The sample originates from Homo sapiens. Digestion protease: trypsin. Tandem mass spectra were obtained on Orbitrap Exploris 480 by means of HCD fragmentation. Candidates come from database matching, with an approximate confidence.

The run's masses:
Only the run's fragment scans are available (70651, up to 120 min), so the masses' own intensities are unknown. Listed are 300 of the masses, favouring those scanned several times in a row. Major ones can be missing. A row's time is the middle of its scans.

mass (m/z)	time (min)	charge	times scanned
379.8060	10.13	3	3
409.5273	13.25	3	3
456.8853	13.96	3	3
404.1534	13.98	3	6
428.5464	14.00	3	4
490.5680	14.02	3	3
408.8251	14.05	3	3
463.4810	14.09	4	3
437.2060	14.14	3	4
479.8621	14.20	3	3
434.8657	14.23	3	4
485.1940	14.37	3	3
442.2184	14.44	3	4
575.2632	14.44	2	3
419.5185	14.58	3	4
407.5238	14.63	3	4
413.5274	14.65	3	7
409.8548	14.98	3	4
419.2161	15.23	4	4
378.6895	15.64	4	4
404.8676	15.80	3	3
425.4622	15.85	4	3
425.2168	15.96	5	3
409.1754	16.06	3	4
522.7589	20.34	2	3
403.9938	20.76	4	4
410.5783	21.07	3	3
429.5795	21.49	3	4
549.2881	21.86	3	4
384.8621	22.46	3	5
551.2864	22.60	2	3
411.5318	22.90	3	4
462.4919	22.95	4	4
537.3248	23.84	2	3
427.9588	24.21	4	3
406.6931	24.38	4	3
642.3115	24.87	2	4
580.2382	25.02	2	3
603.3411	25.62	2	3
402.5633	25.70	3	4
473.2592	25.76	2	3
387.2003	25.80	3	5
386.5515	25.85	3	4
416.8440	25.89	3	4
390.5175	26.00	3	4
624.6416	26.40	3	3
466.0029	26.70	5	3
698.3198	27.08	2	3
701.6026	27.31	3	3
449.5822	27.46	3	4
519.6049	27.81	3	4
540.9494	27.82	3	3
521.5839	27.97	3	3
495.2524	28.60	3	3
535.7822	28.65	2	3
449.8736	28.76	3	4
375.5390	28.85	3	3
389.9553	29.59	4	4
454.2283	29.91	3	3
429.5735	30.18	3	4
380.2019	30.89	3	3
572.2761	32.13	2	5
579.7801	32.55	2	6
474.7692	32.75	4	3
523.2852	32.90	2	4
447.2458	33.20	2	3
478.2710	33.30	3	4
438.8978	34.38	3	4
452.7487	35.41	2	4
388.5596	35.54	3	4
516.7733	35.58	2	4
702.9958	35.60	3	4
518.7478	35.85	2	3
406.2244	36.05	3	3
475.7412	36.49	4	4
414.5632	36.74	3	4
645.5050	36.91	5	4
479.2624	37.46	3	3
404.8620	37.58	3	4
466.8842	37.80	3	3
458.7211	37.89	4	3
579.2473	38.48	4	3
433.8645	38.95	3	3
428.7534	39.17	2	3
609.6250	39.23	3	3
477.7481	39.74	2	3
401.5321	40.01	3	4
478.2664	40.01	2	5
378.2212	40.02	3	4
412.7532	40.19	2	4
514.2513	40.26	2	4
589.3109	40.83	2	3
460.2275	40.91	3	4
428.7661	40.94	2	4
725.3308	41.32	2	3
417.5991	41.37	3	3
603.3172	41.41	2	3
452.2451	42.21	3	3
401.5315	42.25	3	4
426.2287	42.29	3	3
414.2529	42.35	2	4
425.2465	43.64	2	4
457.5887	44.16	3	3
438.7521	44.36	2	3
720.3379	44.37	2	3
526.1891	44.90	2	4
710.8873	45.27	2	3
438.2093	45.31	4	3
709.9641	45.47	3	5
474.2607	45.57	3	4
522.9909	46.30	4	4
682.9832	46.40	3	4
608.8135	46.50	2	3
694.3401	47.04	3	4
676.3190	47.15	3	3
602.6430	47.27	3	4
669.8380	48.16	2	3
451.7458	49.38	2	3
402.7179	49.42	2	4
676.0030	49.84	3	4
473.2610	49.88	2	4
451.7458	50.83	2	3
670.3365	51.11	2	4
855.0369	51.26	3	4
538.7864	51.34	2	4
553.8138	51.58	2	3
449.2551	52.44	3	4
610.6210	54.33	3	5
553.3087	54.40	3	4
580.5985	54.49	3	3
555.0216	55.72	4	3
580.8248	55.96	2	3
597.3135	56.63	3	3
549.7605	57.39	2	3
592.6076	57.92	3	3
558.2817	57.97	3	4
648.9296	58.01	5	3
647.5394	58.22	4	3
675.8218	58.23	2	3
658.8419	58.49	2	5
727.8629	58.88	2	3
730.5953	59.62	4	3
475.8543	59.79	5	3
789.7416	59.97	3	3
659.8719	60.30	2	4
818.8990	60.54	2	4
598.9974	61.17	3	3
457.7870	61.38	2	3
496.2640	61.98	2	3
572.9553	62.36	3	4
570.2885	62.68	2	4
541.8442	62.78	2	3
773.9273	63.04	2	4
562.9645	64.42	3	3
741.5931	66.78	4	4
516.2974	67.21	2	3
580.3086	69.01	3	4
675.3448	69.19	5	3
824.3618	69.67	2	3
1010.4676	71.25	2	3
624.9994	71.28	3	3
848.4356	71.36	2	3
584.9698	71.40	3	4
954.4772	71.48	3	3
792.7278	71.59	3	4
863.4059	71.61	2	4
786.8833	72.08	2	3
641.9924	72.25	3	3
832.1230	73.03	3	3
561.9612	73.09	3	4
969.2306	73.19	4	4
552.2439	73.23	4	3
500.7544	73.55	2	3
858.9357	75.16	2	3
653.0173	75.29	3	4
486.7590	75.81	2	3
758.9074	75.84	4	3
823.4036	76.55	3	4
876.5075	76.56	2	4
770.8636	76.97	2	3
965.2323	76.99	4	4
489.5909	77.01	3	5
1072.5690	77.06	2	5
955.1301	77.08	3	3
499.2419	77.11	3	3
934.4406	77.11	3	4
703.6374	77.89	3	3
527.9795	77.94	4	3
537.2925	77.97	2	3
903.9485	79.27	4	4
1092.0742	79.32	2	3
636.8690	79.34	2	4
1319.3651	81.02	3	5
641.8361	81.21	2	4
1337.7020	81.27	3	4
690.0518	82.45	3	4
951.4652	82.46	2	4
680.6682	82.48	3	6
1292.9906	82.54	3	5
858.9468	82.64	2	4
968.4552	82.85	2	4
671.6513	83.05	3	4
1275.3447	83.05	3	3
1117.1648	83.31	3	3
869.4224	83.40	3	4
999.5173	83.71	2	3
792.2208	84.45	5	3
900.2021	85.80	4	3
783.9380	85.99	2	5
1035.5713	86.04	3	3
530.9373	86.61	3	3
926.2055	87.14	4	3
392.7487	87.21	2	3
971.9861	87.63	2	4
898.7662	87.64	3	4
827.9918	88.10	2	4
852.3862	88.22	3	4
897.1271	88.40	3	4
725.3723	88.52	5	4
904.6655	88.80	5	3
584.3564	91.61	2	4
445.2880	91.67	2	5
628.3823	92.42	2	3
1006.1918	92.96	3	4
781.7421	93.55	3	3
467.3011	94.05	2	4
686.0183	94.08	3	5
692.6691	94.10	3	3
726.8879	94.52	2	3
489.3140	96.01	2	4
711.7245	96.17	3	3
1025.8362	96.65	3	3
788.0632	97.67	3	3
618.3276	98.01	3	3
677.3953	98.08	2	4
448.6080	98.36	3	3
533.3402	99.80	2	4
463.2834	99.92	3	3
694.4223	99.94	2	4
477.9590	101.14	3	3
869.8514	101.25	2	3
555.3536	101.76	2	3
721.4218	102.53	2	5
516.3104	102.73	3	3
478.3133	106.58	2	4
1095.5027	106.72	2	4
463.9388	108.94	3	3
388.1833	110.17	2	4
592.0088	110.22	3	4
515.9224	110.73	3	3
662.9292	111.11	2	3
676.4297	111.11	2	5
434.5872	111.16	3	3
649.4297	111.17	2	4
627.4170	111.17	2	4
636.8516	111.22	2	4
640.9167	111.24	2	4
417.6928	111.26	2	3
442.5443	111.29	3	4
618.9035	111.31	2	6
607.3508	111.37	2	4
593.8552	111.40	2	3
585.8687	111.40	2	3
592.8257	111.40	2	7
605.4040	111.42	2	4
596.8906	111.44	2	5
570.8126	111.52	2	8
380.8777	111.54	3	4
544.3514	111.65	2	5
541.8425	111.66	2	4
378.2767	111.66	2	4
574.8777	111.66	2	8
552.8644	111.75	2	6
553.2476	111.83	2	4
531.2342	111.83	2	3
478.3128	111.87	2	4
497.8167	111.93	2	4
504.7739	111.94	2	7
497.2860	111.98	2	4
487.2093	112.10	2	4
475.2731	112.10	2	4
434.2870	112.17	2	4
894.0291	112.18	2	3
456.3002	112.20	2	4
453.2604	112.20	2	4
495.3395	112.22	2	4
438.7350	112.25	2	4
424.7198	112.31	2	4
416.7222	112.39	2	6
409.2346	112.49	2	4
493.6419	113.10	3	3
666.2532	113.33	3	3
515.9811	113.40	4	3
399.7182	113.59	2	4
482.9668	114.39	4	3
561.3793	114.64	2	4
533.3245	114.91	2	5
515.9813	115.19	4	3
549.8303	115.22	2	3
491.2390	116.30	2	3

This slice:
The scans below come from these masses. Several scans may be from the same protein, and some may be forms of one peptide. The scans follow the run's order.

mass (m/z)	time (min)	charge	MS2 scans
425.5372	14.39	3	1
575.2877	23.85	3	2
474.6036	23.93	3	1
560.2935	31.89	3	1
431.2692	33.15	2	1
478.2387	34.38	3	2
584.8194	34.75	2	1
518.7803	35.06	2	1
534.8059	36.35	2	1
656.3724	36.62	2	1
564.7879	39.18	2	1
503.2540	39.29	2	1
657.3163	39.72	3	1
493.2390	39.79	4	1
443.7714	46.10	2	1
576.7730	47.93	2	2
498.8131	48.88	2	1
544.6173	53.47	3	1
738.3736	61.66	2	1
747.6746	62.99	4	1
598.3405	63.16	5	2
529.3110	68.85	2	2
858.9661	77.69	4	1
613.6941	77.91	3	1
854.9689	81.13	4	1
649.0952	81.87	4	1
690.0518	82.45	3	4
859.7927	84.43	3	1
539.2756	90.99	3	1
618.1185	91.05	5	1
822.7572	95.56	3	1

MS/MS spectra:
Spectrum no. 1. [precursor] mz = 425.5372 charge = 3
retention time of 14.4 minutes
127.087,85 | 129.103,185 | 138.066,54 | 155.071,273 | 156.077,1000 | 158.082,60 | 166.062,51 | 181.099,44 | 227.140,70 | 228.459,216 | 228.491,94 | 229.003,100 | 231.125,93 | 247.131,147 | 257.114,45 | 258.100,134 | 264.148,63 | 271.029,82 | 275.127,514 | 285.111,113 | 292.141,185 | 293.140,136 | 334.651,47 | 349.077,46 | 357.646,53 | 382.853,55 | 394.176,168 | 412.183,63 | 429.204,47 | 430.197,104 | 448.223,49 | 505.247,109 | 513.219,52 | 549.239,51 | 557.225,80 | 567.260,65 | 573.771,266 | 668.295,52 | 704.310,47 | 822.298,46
Sequences that fit: unidentified

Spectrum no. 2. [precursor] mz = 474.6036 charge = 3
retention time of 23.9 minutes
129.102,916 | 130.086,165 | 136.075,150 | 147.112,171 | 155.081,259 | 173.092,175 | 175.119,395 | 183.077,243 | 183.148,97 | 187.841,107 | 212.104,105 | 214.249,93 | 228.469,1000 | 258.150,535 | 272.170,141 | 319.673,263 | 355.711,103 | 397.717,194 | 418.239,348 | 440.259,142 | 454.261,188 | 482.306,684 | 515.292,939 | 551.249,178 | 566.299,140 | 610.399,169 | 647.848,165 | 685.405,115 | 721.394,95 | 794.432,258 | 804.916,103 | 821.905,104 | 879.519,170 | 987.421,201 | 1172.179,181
Sequences that fit:
* KTRHDVGLPGVSR, probability 99%
Fragment assignments:
y1 175.12
y4 418.24
y5 515.29
y5^2+ 258.15
y7 685.41
b5^2+ 319.67
b7 794.43
b7^2+ 397.72
b8^2+ 454.26

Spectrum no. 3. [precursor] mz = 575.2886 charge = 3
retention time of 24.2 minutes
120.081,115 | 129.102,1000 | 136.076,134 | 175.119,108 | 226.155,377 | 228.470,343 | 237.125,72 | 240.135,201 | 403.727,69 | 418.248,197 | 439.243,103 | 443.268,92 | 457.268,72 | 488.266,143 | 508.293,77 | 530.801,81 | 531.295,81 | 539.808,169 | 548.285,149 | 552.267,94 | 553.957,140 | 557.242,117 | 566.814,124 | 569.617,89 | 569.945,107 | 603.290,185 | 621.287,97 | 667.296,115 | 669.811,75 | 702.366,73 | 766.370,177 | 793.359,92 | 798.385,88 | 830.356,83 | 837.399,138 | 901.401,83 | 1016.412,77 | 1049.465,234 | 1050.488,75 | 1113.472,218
Sequences that fit:
* KEKPKPDAYDMM(ox)VR, probability 55%
* KEKPKPDAYDM(ox)MVR, probability 45%
Fragment assignments under the best match:
y1 175.12
y4 552.27
y5 667.30
y6 830.36
y7 901.40
y8 1016.41
y9 1113.47
y9^2+ 557.24
y10^2+ 621.29
y11^2+ 669.81
y13^2+ 798.39
y4-CH4SO 488.27
y5-CH4SO 603.29
y7-CH4SO 837.40
b2-H2O 240.14
b7-NH3^2+ 403.73
b8-NH3^2+ 439.24
b13-H2O^2+ 766.37
precursor-CH4SO^3+ 553.96
precursor-NH3^3+ 569.62
imm(Y) 136.08

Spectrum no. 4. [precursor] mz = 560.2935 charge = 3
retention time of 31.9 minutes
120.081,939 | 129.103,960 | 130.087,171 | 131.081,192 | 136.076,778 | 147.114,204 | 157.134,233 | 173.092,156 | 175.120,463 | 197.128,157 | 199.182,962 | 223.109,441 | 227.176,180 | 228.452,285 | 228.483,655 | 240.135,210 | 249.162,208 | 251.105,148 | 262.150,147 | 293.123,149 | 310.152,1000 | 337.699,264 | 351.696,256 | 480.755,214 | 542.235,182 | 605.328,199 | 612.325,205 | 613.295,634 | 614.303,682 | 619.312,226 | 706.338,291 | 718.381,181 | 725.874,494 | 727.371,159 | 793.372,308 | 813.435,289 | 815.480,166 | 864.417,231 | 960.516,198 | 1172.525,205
Sequences that fit:
* YLKEAPLASSANGTEK, probability 90%
Fragment assignments:
y1 147.11
y6 619.31
y6^2+ 310.15
y7 706.34
y8 793.37
y9 864.42
b5 605.33
b6^2+ 351.70
b7 815.48
y1-H2O 129.10
y1-NH3 130.09
a2 249.16
imm(Y) 136.08

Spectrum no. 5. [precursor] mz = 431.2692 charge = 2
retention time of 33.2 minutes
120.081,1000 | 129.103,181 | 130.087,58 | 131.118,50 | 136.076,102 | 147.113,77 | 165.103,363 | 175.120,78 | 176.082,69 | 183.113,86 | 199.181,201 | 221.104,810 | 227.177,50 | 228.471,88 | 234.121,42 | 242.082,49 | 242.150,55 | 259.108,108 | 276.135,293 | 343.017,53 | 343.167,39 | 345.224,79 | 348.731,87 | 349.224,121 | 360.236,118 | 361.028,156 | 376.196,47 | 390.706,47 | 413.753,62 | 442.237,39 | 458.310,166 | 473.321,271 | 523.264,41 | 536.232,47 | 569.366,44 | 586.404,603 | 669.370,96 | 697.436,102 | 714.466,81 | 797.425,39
Sequences that fit:
* FQILGRK, probability 99%
Fragment assignments:
y1 147.11
y3 360.24
y4 473.32
y5 586.40
y6 714.47
b2 276.14
y1-H2O 129.10
y1-NH3 130.09
y6-NH3 697.44
y6-NH3^2+ 349.22
b2-NH3 259.11
int. IL-CO 199.18
int. IL 227.18
int. QI 242.15
imm(F) 120.08

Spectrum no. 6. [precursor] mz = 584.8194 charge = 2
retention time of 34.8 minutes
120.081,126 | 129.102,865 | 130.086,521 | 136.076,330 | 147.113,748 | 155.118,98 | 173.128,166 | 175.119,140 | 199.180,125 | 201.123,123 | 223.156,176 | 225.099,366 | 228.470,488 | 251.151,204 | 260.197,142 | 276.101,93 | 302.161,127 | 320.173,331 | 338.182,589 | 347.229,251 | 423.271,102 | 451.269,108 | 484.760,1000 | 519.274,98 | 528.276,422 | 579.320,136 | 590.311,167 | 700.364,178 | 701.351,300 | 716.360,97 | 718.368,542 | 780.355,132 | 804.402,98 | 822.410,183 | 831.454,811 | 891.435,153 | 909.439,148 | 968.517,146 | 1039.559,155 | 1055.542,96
Sequences that fit:
* LSHLQQDSLK, probability 99%
Fragment assignments:
y1 147.11
y2 260.20
y3 347.23
y5 590.31
y6 718.37
y7 831.45
y8 968.52
y8^2+ 484.76
y9 1055.54
y9^2+ 528.28
b2 201.12
b3 338.18
b4 451.27
b5 579.32
b7 822.41
b8 909.44
y1-H2O 129.10
y1-NH3 130.09
y6-H2O 700.36
y6-NH3 701.35
y9-H2O^2+ 519.27
b3-H2O 320.17
b7-H2O 804.40
b8-H2O 891.44
a2 173.13
a4 423.27
int. HL-CO 223.16
int. SH 225.10
int. HL 251.15

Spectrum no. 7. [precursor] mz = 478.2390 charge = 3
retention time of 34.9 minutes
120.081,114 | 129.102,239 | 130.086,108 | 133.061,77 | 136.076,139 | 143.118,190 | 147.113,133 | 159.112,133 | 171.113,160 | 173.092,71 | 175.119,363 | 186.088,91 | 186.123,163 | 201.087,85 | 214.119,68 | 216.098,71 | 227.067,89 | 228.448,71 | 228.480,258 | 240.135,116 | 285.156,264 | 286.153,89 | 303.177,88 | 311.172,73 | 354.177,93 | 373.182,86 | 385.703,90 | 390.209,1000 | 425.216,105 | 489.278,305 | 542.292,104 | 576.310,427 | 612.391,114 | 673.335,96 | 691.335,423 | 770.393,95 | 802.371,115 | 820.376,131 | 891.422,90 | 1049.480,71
Sequences that fit:
* VANVSAAEDSVSQR, probability 99%
Fragment assignments:
y1 175.12
y2 303.18
y3 390.21
y4 489.28
y5 576.31
y6 691.34
y7 820.38
y8 891.42
y10 1049.48
b2 171.11
b3 285.16
b6 542.29
y2-NH3 286.15
y3-NH3 373.18
y7-H2O 802.37
a2 143.12
int. AE-CO 173.09
int. AN 186.09
int. NV-CO 186.12
int. AE 201.09
int. NV 214.12
int. SQ 216.10

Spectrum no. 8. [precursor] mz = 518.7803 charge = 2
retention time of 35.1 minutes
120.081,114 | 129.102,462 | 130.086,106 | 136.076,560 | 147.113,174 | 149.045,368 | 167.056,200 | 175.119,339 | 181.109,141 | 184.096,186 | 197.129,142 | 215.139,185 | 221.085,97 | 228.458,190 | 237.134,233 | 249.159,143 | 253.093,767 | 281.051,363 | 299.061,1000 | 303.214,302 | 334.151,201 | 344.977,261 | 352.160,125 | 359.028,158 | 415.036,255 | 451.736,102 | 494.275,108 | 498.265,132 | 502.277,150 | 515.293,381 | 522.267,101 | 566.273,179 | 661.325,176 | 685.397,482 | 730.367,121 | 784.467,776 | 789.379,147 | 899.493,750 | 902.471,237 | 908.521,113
Relative to scan 2, this peptide measures about 385.24 Da lighter. The peaks in common include scan 2's y1, y5 and y7.
Sequences that fit:
* HDVGLPGVSR, probability 99%
Fragment assignments:
y1 175.12
y5 515.29
y7 685.40
y8 784.47
y9 899.49
b2 253.09
b3 352.16
b5 522.27
y5-NH3 498.27
b3-H2O 334.15
a5 494.28

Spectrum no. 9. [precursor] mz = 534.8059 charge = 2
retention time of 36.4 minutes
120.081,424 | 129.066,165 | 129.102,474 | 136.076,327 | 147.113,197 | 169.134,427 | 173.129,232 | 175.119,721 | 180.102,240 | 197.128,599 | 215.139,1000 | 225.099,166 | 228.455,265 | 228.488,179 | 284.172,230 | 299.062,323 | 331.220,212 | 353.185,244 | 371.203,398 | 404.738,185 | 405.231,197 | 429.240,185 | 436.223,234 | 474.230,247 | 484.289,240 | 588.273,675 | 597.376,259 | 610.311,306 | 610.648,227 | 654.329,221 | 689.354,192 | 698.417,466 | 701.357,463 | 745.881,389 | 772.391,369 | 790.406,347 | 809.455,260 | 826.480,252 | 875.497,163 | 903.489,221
Sequences that fit:
* EIQTLLSHK, probability 99%
Fragment assignments:
y1 147.11
y2 284.17
y3 371.20
y4 484.29
y5 597.38
y7 826.48
b6 698.42
y1-H2O 129.10
y7-NH3 809.46
y7-H2O^2+ 404.74
y7-NH3^2+ 405.23
b3-H2O 353.19
a2 215.14
Likely co-fragmented peptide: RLSSSSATLLNSPDR/3 at m/z 535.28, with y1 175.12, y4 474.23, y5 588.27, b7 689.35, y6 701.36, b8 790.41, b9 903.49

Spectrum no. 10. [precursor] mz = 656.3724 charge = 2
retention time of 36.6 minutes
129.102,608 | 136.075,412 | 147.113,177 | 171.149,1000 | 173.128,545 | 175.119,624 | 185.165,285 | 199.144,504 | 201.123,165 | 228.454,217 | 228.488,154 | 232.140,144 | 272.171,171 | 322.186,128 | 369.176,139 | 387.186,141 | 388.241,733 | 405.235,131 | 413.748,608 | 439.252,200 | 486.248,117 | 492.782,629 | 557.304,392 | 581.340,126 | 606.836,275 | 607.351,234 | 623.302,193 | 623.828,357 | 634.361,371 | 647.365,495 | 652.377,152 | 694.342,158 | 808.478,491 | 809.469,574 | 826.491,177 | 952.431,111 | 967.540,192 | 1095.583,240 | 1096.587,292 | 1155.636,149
Sequences that fit:
* VVEGTPLIDGRR, probability 99%
Fragment assignments:
y1 175.12
y3 388.24
y7 826.49
y7^2+ 413.75
y9^2+ 492.78
y10^2+ 557.30
y11^2+ 606.84
b2 199.14
b8 809.47
y7-H2O 808.48
y7-NH3^2+ 405.24
y9-NH3 967.54
y10-H2O 1095.58
a2 171.15
precursor-H2O^2+ 647.37
int. VEGT 387.19
int. PLID 439.25
int. PLIDGR 652.38
y10-H2O iso1 1096.59

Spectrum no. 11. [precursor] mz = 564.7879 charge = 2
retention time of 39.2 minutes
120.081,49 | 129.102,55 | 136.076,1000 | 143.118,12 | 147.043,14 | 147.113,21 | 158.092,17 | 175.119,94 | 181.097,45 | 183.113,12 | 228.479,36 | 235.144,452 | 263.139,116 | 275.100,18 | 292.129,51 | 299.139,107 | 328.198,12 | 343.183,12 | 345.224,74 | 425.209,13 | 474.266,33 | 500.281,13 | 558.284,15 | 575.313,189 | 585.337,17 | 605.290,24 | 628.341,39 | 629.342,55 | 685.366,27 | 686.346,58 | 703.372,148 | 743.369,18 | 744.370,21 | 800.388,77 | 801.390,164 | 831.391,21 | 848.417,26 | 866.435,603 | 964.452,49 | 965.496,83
Sequences that fit:
* YVYQTEGIR, probability 99%
Fragment assignments:
y1 175.12
y3 345.22
y4 474.27
y5 575.31
y6 703.37
y7 866.44
y8 965.50
b2 263.14
y1-NH3 158.09
y3-NH3 328.20
y5-NH3 558.28
y6-H2O 685.37
y6-NH3 686.35
y6-H2O^2+ 343.18
y7-H2O 848.42
y7-NH3^2+ 425.21
a2 235.14
int. YQ 292.13
imm(Y) 136.08

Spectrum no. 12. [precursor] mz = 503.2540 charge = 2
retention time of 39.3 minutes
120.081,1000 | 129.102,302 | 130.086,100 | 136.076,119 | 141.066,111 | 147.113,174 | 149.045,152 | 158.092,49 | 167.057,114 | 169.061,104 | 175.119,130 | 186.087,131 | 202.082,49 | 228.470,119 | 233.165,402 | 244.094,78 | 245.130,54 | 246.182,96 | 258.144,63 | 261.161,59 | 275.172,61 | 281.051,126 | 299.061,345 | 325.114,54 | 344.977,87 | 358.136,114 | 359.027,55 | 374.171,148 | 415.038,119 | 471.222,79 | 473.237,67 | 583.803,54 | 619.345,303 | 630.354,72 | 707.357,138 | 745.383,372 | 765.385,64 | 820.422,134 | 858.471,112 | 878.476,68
Sequences that fit:
* ANSNPFEVK, probability 99%
Fragment assignments:
y1 147.11
y2 246.18
y5 619.35
y7 820.42
b2 186.09
y1-H2O 129.10
y1-NH3 130.09
b2-NH3 169.06
a2 158.09
int. PFE 374.17
int. PFEV 473.24
imm(F) 120.08

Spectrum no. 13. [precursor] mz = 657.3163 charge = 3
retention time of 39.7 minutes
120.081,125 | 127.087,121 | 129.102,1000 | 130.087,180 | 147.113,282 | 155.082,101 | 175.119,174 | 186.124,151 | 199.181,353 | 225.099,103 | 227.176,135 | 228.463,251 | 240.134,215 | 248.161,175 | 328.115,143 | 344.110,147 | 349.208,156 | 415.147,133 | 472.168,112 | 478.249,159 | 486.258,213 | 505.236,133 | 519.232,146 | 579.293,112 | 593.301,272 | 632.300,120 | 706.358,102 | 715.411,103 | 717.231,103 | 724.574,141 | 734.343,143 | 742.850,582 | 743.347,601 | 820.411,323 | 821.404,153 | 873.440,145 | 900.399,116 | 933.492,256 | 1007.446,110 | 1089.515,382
Sequences that fit:
* KELDPDDSHLNLDETTK, probability 99%
Fragment assignments:
y1 147.11
y2 248.16
y3 349.21
y4 478.25
y6 706.36
y7 820.41
y8 933.49
y10^2+ 579.29
y13^2+ 742.85
b4 486.26
b8 900.40
b9^2+ 519.23
y1-H2O 129.10
y1-NH3 130.09
y13-NH3^2+ 734.34
b2-H2O 240.13
int. DPD 328.12
int. PDDS 415.15
y13^2+ iso1 743.35

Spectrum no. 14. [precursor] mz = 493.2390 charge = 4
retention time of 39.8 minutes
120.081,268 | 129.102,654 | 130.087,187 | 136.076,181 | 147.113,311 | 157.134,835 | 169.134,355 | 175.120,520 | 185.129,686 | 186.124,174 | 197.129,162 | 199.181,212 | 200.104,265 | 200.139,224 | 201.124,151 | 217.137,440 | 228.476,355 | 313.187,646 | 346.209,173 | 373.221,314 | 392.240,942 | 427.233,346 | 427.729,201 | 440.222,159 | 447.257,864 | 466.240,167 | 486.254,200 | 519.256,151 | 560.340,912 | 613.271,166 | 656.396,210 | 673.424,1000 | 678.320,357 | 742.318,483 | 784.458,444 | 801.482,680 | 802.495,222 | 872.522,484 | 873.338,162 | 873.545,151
Sequences that fit:
* KELDPDDSHLNLDETTK, probability 60%
Fragment assignments:
y1 147.11
b4 486.25
y1-H2O 129.10
y1-NH3 130.09
Likely co-fragmented peptide: LAQLITQAK/2 at m/z 493.31, with b2 185.13, b3 313.19, y3 346.21, y4 447.26, y5 560.34, y6 673.42, y7 801.48, y8 872.52

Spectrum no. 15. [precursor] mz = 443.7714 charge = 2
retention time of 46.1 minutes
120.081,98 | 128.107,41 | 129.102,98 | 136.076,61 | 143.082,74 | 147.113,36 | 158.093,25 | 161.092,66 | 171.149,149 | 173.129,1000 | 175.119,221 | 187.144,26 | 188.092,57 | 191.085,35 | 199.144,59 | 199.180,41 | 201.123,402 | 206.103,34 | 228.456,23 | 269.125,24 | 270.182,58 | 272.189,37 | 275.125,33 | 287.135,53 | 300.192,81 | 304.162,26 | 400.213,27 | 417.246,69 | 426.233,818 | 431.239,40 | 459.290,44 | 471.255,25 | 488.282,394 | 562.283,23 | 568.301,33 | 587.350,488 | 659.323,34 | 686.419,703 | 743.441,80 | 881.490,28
Sequences that fit: unidentified

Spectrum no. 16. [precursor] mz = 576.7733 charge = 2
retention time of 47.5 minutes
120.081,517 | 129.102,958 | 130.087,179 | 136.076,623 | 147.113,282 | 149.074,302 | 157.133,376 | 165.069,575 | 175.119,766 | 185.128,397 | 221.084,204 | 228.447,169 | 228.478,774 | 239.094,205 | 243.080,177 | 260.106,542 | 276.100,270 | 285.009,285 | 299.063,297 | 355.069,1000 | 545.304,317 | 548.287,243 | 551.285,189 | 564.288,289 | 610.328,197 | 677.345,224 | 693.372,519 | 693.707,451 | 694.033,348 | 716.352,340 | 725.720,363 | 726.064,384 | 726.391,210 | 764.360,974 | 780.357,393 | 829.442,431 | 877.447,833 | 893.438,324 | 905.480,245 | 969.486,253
Sequences that fit:
* MQLSEIM(ox)ER, probability 85%
* M(ox)QLSEIMER, probability 15%
Fragment assignments under the best match:
y1 175.12
y6 780.36
y7 893.44
b2 260.11
y6-CH4SO 716.35
y7-CH4SO 829.44
b2-NH3 243.08

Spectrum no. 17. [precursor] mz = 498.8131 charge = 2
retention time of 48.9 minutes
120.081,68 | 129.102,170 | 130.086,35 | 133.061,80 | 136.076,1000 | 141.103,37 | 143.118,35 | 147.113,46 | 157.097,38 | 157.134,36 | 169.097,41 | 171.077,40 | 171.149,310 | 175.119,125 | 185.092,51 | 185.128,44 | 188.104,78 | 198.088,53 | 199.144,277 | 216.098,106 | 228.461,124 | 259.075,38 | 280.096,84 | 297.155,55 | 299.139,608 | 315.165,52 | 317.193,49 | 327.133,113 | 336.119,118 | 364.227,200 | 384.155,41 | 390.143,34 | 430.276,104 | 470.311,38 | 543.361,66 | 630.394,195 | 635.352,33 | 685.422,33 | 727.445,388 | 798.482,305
Sequences that fit:
* VVAPSIIAAR, probability 99%
Fragment assignments:
y1 175.12
y3 317.19
y4 430.28
y5 543.36
y6 630.39
y7 727.45
y7^2+ 364.23
y8 798.48
b2 199.14
a2 171.15

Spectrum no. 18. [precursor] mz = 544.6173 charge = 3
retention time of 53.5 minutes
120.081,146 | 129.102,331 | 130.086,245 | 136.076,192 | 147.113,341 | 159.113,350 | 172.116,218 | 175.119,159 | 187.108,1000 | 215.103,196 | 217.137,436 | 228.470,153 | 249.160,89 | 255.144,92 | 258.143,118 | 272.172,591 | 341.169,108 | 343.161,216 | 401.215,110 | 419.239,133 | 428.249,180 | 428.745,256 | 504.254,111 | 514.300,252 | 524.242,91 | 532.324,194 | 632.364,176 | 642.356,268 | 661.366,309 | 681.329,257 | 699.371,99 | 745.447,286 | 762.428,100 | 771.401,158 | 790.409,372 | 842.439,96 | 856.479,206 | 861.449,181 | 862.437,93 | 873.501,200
Sequences that fit:
* RYVLEEAEQLEPR, probability 99%
Fragment assignments:
y1 175.12
y2 272.17
y3 401.22
y4 514.30
y5 642.36
y6 771.40
y7 842.44
b3 419.24
b4 532.32
b5 661.37
b6 790.41
b7 861.45
y2-NH3 255.14
imm(Y) 136.08

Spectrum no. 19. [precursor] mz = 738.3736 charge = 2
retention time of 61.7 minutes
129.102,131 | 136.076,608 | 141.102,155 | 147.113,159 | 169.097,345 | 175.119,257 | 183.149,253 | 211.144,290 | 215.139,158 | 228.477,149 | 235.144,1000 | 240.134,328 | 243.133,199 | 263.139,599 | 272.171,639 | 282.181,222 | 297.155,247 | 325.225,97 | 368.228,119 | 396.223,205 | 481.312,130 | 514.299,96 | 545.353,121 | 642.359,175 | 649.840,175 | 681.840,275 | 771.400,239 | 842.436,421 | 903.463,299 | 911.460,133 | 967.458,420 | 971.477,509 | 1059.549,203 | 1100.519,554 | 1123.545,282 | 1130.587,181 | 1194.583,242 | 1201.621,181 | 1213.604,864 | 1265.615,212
Against scan 18, the neutral mass is about 156.10 Da lighter. The peaks in common include scan 18's y1, y2, y4, y5, y6 and y7. Shifted by that mass: scan 18's b3 to 263.14 (b2 here).
Sequences that fit:
* YVLEEAEQLEPR, probability 99%
Fragment assignments:
y1 175.12
y2 272.17
y4 514.30
y5 642.36
y6 771.40
y7 842.44
y8 971.48
y9 1100.52
y10 1213.60
b2 263.14
a2 235.14
int. LE-CO 215.14
int. LE 243.13
imm(Y) 136.08

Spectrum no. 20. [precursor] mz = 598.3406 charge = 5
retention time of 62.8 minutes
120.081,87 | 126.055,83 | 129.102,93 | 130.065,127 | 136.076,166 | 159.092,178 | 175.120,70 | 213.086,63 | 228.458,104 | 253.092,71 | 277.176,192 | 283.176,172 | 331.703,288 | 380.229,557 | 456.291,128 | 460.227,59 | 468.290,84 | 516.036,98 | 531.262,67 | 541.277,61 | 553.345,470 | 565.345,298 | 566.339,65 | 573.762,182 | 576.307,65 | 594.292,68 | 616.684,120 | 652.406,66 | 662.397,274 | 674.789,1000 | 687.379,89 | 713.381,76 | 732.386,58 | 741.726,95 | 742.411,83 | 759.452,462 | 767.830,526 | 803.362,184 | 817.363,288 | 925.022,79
Sequences that fit:
* HDLPLHPAVVKPHLGHVPDYLVPPALR, probability 90%
Fragment assignments:
y1 175.12
y4 456.29
y5 553.35
y5^2+ 277.18
y6 652.41
b2 253.09
b5 576.31
b6 713.38
b17^3+ 616.68
b19^3+ 687.38
b20^3+ 741.73
imm(Y) 136.08

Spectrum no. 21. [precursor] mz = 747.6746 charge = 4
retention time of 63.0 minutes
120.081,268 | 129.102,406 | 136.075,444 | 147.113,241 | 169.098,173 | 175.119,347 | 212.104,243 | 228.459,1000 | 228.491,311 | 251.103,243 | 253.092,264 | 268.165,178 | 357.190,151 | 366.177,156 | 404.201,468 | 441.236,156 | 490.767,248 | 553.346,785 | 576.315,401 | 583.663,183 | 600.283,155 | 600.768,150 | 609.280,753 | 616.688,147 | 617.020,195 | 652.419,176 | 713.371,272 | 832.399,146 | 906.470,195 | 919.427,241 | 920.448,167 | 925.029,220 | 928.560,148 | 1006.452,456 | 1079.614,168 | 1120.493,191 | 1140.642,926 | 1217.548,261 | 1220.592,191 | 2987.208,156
The same neutral mass as scan 20, in a different charge state and at about the same time. The peaks in common include that scan's b2, b5, b6, b17^3+, y1, y5 and y6.
Sequences that fit:
* HDLPLHPAVVKPHLGHVPDYLVPPALR, probability 99%
Fragment assignments:
y1 175.12
y5 553.35
y6 652.42
y8 928.56
y10 1140.64
b2 253.09
b3 366.18
b5 576.32
b6 713.37
b6^2+ 357.19
b8^2+ 441.24
b9^2+ 490.77
b10 1079.61
b16^3+ 583.66
b17^3+ 616.69
int. PA 169.10
int. PAV 268.17
imm(Y) 136.08
b17^3+ iso1 617.02

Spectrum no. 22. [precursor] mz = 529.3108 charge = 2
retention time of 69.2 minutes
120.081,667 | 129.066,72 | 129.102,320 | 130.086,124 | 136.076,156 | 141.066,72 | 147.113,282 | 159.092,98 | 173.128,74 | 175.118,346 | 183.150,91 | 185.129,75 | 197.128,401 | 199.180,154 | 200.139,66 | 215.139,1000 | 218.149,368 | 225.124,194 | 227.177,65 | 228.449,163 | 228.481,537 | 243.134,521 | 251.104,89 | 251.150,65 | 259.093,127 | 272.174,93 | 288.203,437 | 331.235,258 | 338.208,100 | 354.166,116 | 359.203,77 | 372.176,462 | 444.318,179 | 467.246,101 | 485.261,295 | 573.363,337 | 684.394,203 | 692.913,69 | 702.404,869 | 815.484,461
Sequences that fit:
* ELIEELIAK, probability 99%
Fragment assignments:
y1 147.11
y2 218.15
y3 331.24
y4 444.32
y5 573.36
y6 702.40
y7 815.48
b2 243.13
b4 485.26
y1-H2O 129.10
y1-NH3 130.09
y2-H2O 200.14
y6-H2O 684.39
b2-H2O 225.12
b3-H2O 338.21
b4-H2O 467.25
a2 215.14
int. IA 185.13
int. LI-CO 199.18
int. LI 227.18
int. EE 259.09
int. IEE-H2O 354.17
int. IEE 372.18

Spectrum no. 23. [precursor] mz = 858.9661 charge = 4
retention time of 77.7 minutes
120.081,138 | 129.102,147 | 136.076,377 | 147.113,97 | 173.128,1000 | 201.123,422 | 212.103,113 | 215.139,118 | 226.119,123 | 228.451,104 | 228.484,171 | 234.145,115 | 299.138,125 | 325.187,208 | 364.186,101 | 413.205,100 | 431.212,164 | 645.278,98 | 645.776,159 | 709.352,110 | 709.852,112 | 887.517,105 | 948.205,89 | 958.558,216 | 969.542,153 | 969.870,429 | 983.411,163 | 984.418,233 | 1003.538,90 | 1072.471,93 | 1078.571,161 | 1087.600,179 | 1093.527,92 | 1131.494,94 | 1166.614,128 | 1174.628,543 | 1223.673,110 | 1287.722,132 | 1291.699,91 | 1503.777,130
Sequences that fit:
* TVYYPQVHLGTISGAGM(ox)VRPTSVTPGLFQVLK, probability 60%
Fragment assignments:
y1 147.11
y21^2+ 1087.60
y25^2+ 1291.70
y28^3+ 969.54
b2 201.12
b3 364.19
y1-H2O 129.10
a2 173.13
int. PQV 325.19
imm(F) 120.08
imm(Y) 136.08
y28^3+ iso1 969.87

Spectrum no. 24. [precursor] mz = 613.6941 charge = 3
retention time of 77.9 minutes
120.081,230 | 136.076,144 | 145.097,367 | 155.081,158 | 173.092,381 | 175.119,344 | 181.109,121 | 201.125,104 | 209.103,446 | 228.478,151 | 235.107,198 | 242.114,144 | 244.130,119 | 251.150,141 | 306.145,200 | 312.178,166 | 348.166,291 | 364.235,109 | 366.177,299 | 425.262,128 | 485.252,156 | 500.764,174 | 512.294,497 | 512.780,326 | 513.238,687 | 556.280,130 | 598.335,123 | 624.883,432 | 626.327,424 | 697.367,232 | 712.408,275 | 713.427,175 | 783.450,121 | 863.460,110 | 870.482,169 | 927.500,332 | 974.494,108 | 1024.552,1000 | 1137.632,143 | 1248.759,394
Sequences that fit:
* TAAYAIPMLQLLLHRK, probability 60%
Fragment assignments:
y10 1248.76
y10^2+ 624.88
b2 173.09
b3 244.13
b2-H2O 155.08
a2 145.10
imm(Y) 136.08

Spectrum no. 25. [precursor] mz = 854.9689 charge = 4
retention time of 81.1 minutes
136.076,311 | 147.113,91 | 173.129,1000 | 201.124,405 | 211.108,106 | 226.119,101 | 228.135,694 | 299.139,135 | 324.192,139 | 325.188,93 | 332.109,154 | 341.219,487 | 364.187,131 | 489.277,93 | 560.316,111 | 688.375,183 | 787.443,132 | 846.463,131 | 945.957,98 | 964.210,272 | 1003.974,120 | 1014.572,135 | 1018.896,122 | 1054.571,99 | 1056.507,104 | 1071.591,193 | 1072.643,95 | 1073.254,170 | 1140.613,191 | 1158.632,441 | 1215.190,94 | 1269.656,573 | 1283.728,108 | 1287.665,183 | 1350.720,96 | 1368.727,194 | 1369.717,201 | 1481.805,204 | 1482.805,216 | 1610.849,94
Sequences that fit:
* TVYYPQVHLGTISGAGMVRPTSVTPGLFQVLK, probability 60%
Fragment assignments:
y1 147.11
y23^2+ 1158.63
y24^2+ 1215.19
y25^2+ 1283.73
y28^3+ 964.21
b2 201.12
b3 364.19
a2 173.13
int. PQV 325.19
int. QVL 341.22
imm(Y) 136.08

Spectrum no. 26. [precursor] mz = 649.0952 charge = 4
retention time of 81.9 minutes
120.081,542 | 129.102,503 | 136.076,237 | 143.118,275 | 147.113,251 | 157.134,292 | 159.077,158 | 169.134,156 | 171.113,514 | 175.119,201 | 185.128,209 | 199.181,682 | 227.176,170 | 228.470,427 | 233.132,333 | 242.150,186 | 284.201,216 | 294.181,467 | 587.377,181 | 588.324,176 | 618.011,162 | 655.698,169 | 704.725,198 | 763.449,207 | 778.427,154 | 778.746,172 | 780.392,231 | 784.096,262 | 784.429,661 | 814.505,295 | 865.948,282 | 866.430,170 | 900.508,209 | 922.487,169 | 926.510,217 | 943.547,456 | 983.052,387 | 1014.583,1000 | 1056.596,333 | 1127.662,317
Sequences that fit:
* M(ox)LQIQPEKDIIVEFIKNEDFK, probability 60%
Fragment assignments:
y1 147.11
y2 294.18
y6 780.39
y19^3+ 778.43
y1-H2O 129.10
a2 233.13
imm(F) 120.08
Likely co-fragmented peptide: VAIAENLLDVIK/2 at m/z 649.39, with b2 171.11, y5 587.38, y7 814.51, y8 943.55, y9 1014.58, y10 1127.66

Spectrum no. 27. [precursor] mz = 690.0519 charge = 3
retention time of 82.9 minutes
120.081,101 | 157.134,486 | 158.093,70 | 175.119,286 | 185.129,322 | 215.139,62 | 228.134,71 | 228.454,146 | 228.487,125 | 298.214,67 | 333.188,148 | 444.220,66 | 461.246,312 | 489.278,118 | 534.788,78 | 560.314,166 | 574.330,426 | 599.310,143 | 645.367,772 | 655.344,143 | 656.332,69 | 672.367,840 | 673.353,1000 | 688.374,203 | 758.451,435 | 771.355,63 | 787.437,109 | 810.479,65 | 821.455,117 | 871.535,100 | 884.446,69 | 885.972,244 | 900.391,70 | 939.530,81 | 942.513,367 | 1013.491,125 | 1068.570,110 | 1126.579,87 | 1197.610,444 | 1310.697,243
Sequences that fit:
* ALLEQRVEEELLALQTGR, probability 99%
Fragment assignments:
y1 175.12
y3 333.19
y4 461.25
y5 574.33
y6 645.37
y7 758.45
y8 871.54
y14^2+ 821.46
y15^2+ 885.97
y16^2+ 942.51
b2 185.13
b3 298.21
b7 810.48
b8 939.53
b9 1068.57
b9^2+ 534.79
b10 1197.61
b10^2+ 599.31
b11 1310.70
y1-NH3 158.09
y4-NH3 444.22
a2 157.13

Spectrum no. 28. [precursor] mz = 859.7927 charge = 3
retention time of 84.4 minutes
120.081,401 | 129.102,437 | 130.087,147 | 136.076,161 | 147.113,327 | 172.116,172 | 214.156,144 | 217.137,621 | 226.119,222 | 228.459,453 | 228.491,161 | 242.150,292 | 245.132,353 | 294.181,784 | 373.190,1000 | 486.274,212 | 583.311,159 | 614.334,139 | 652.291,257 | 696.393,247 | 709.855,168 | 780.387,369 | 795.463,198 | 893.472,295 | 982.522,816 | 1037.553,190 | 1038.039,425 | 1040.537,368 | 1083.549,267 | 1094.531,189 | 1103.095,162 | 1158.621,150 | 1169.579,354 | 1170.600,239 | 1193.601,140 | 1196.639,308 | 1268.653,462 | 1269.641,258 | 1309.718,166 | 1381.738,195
Sequences that fit:
* MLQIQPEKDIIVEFIKNEDFK, probability 99%
Fragment assignments:
y1 147.11
y2 294.18
y5 652.29
y6 780.39
y7 893.47
y8 1040.54
y9 1169.58
y10 1268.65
y11 1381.74
y16^2+ 982.52
y18^2+ 1103.10
b2 245.13
b3 373.19
b4 486.27
b5 614.33
b9 1083.55
b10 1196.64
b11 1309.72
y1-H2O 129.10
y1-NH3 130.09
y17-H2O^2+ 1037.55
y17-NH3^2+ 1038.04
a2 217.14
int. LQ-CO 214.16
int. QP 226.12
int. LQ 242.15
int. PEKDI 583.31
int. PEKDII 696.39
imm(F) 120.08

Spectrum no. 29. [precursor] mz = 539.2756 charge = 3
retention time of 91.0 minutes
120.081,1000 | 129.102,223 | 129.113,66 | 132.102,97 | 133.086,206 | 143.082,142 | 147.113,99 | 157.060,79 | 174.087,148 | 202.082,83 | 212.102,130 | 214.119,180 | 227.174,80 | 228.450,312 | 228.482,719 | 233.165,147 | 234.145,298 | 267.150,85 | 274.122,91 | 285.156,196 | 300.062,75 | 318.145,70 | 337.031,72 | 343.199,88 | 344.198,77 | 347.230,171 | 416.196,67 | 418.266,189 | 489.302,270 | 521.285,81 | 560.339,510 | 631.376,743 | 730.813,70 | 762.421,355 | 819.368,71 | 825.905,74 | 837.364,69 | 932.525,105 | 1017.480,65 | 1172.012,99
Sequences that fit:
* NSTSFFGLMAAAALSK, probability 99%
Fragment assignments:
y1 147.11
y2 234.15
y3 347.23
y4 418.27
y5 489.30
y6 560.34
y7 631.38
y8 762.42
y10 932.53
b2 202.08
y1-H2O 129.10
a2 174.09
int. AA 143.08
int. AAA 214.12
int. MAA 274.12
int. AAAA 285.16
int. AALS 343.20
imm(F) 120.08

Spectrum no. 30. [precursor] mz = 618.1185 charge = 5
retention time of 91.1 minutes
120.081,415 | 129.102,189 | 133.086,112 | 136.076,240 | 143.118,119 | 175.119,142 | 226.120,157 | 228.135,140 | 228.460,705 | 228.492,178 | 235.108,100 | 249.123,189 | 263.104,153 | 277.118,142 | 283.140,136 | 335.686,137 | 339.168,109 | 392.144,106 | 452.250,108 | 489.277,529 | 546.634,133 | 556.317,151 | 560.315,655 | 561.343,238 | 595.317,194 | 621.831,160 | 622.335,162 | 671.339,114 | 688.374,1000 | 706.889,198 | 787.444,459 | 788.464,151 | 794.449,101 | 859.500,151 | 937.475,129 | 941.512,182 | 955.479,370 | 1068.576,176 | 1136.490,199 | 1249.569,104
Sequences that fit:
* FEDIKDWSDLVTPQGIMGIFAKPDHVK, probability 90%
Fragment assignments:
y5 595.32
y7 794.45
y8 941.51
y10^2+ 556.32
y11^2+ 621.83
y13^2+ 706.89
y15^3+ 546.63
y25^3+ 937.48
b2 277.12
b3 392.14
b9 1136.49
b10 1249.57
y1-H2O 129.10
y20-NH3^2+ 1068.58
a2 249.12
int. PQG 283.14
imm(F) 120.08
y11^2+ iso1 622.34

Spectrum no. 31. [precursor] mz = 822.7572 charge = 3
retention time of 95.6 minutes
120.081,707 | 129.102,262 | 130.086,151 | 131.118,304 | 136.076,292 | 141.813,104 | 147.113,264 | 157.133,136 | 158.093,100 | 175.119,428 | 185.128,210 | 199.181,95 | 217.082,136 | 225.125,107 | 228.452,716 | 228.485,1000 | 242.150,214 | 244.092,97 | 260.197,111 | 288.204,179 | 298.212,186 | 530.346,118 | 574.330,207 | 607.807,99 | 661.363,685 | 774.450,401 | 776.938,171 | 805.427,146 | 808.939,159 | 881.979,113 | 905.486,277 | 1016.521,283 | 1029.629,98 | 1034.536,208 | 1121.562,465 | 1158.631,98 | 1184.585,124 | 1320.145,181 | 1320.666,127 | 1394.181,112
Sequences that fit:
* LAILAEQYDQSISEMLSSQALR, probability 90%
Fragment assignments:
y1 175.12
y2 288.20
y5 574.33
y6 661.36
y7 774.45
y8 905.49
y9 1034.54
y10 1121.56
b2 185.13
b3 298.21
y1-NH3 158.09
y9-H2O 1016.52
a2 157.13
int. SE 217.08
int. DQ 244.09
imm(Y) 136.08

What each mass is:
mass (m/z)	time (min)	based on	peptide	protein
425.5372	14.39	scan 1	unlabelled	-
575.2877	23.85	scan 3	KEKPKPDAYDMM(ox)VR (site uncertain)	NOP14
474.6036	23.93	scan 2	KTRHDVGLPGVSR	NOP14
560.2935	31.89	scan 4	YLKEAPLASSANGTEK	SLC25A33
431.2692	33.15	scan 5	FQILGRK	NOP14
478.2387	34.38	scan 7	VANVSAAEDSVSQR	DDX56
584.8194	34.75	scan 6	LSHLQQDSLK	DDX56
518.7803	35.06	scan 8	HDVGLPGVSR	NOP14
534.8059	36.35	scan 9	EIQTLLSHK	NOP14
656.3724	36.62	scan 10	VVEGTPLIDGRR	LBR
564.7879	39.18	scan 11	YVYQTEGIR	SLC25A33
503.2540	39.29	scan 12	ANSNPFEVK	NOP14
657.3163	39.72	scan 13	KELDPDDSHLNLDETTK	BRD9
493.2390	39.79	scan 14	KELDPDDSHLNLDETTK (uncertain)	BRD9, if the peptide is right
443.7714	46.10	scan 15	unlabelled	-
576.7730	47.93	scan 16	MQLSEIM(ox)ER (site uncertain)	NOP14
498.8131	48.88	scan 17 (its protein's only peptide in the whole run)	VVAPSIIAAR	CNEP1R1 (rests on one peptide)
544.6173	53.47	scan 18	RYVLEEAEQLEPR	PRPF38A
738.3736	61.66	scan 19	YVLEEAEQLEPR	PRPF38A
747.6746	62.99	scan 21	HDLPLHPAVVKPHLGHVPDYLVPPALR	DDX56
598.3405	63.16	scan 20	HDLPLHPAVVKPHLGHVPDYLVPPALR	DDX56
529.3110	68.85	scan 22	ELIEELIAK	NOP14
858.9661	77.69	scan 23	TVYYPQVHLGTISGAGM(ox)VRPTSVTPGLFQVLK (uncertain)	SLC25A33, if the peptide is right
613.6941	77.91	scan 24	TAAYAIPMLQLLLHRK (uncertain)	DDX56, if the peptide is right
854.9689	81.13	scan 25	TVYYPQVHLGTISGAGMVRPTSVTPGLFQVLK (uncertain)	SLC25A33, if the peptide is right
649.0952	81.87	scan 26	M(ox)LQIQPEKDIIVEFIKNEDFK (uncertain)	PRPF38A, if the peptide is right
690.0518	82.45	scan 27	ALLEQRVEEELLALQTGR	TAOK2
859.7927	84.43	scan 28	MLQIQPEKDIIVEFIKNEDFK	PRPF38A
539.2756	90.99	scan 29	NSTSFFGLMAAAALSK	SLC25A33
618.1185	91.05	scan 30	FEDIKDWSDLVTPQGIMGIFAKPDHVK	MRM3
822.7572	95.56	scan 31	LAILAEQYDQSISEMLSSQALR	TAOK2

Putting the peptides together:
- Scans 2, 3, 5, 8, 9, 12, 16 and 22: 8 peptides of Nucleolar protein 14 (NOP14, P78316). These scans cover residues 27-35, 41-59, 191-199, 227-235, 245-258 and 817-825 of its 857 residues.
- Scans 4, 11 and 29: 3 peptides of Solute carrier family 25 member 33 (SLC25A33, Q9BSK2). These scans cover residues 176-184 and 213-244 of its 321 residues. Scans 23 and 25 may belong here too.
- Scans 6, 7, 20 and 21: 3 peptides of Probable ATP-dependent RNA helicase DDX56 (DDX56, Q9NY93). These scans cover residues 115-128, 146-155 and 476-502 of its 547 residues. Scan 24 may belong here too.
- Scans 18, 19 and 28: 3 peptides of Pre-mRNA-splicing factor 38A (PRPF38A, Q8NAV1). These scans cover residues 77-97 and 168-180 of its 312 residues. Scan 26 may belong here too.
- Scans 27 and 31: 2 peptides of Isoform 2 of Serine/threonine-protein kinase TAO2 (TAOK2, Q9UL54-2). These scans cover residues 796-817 and 871-888 of its 1049 residues.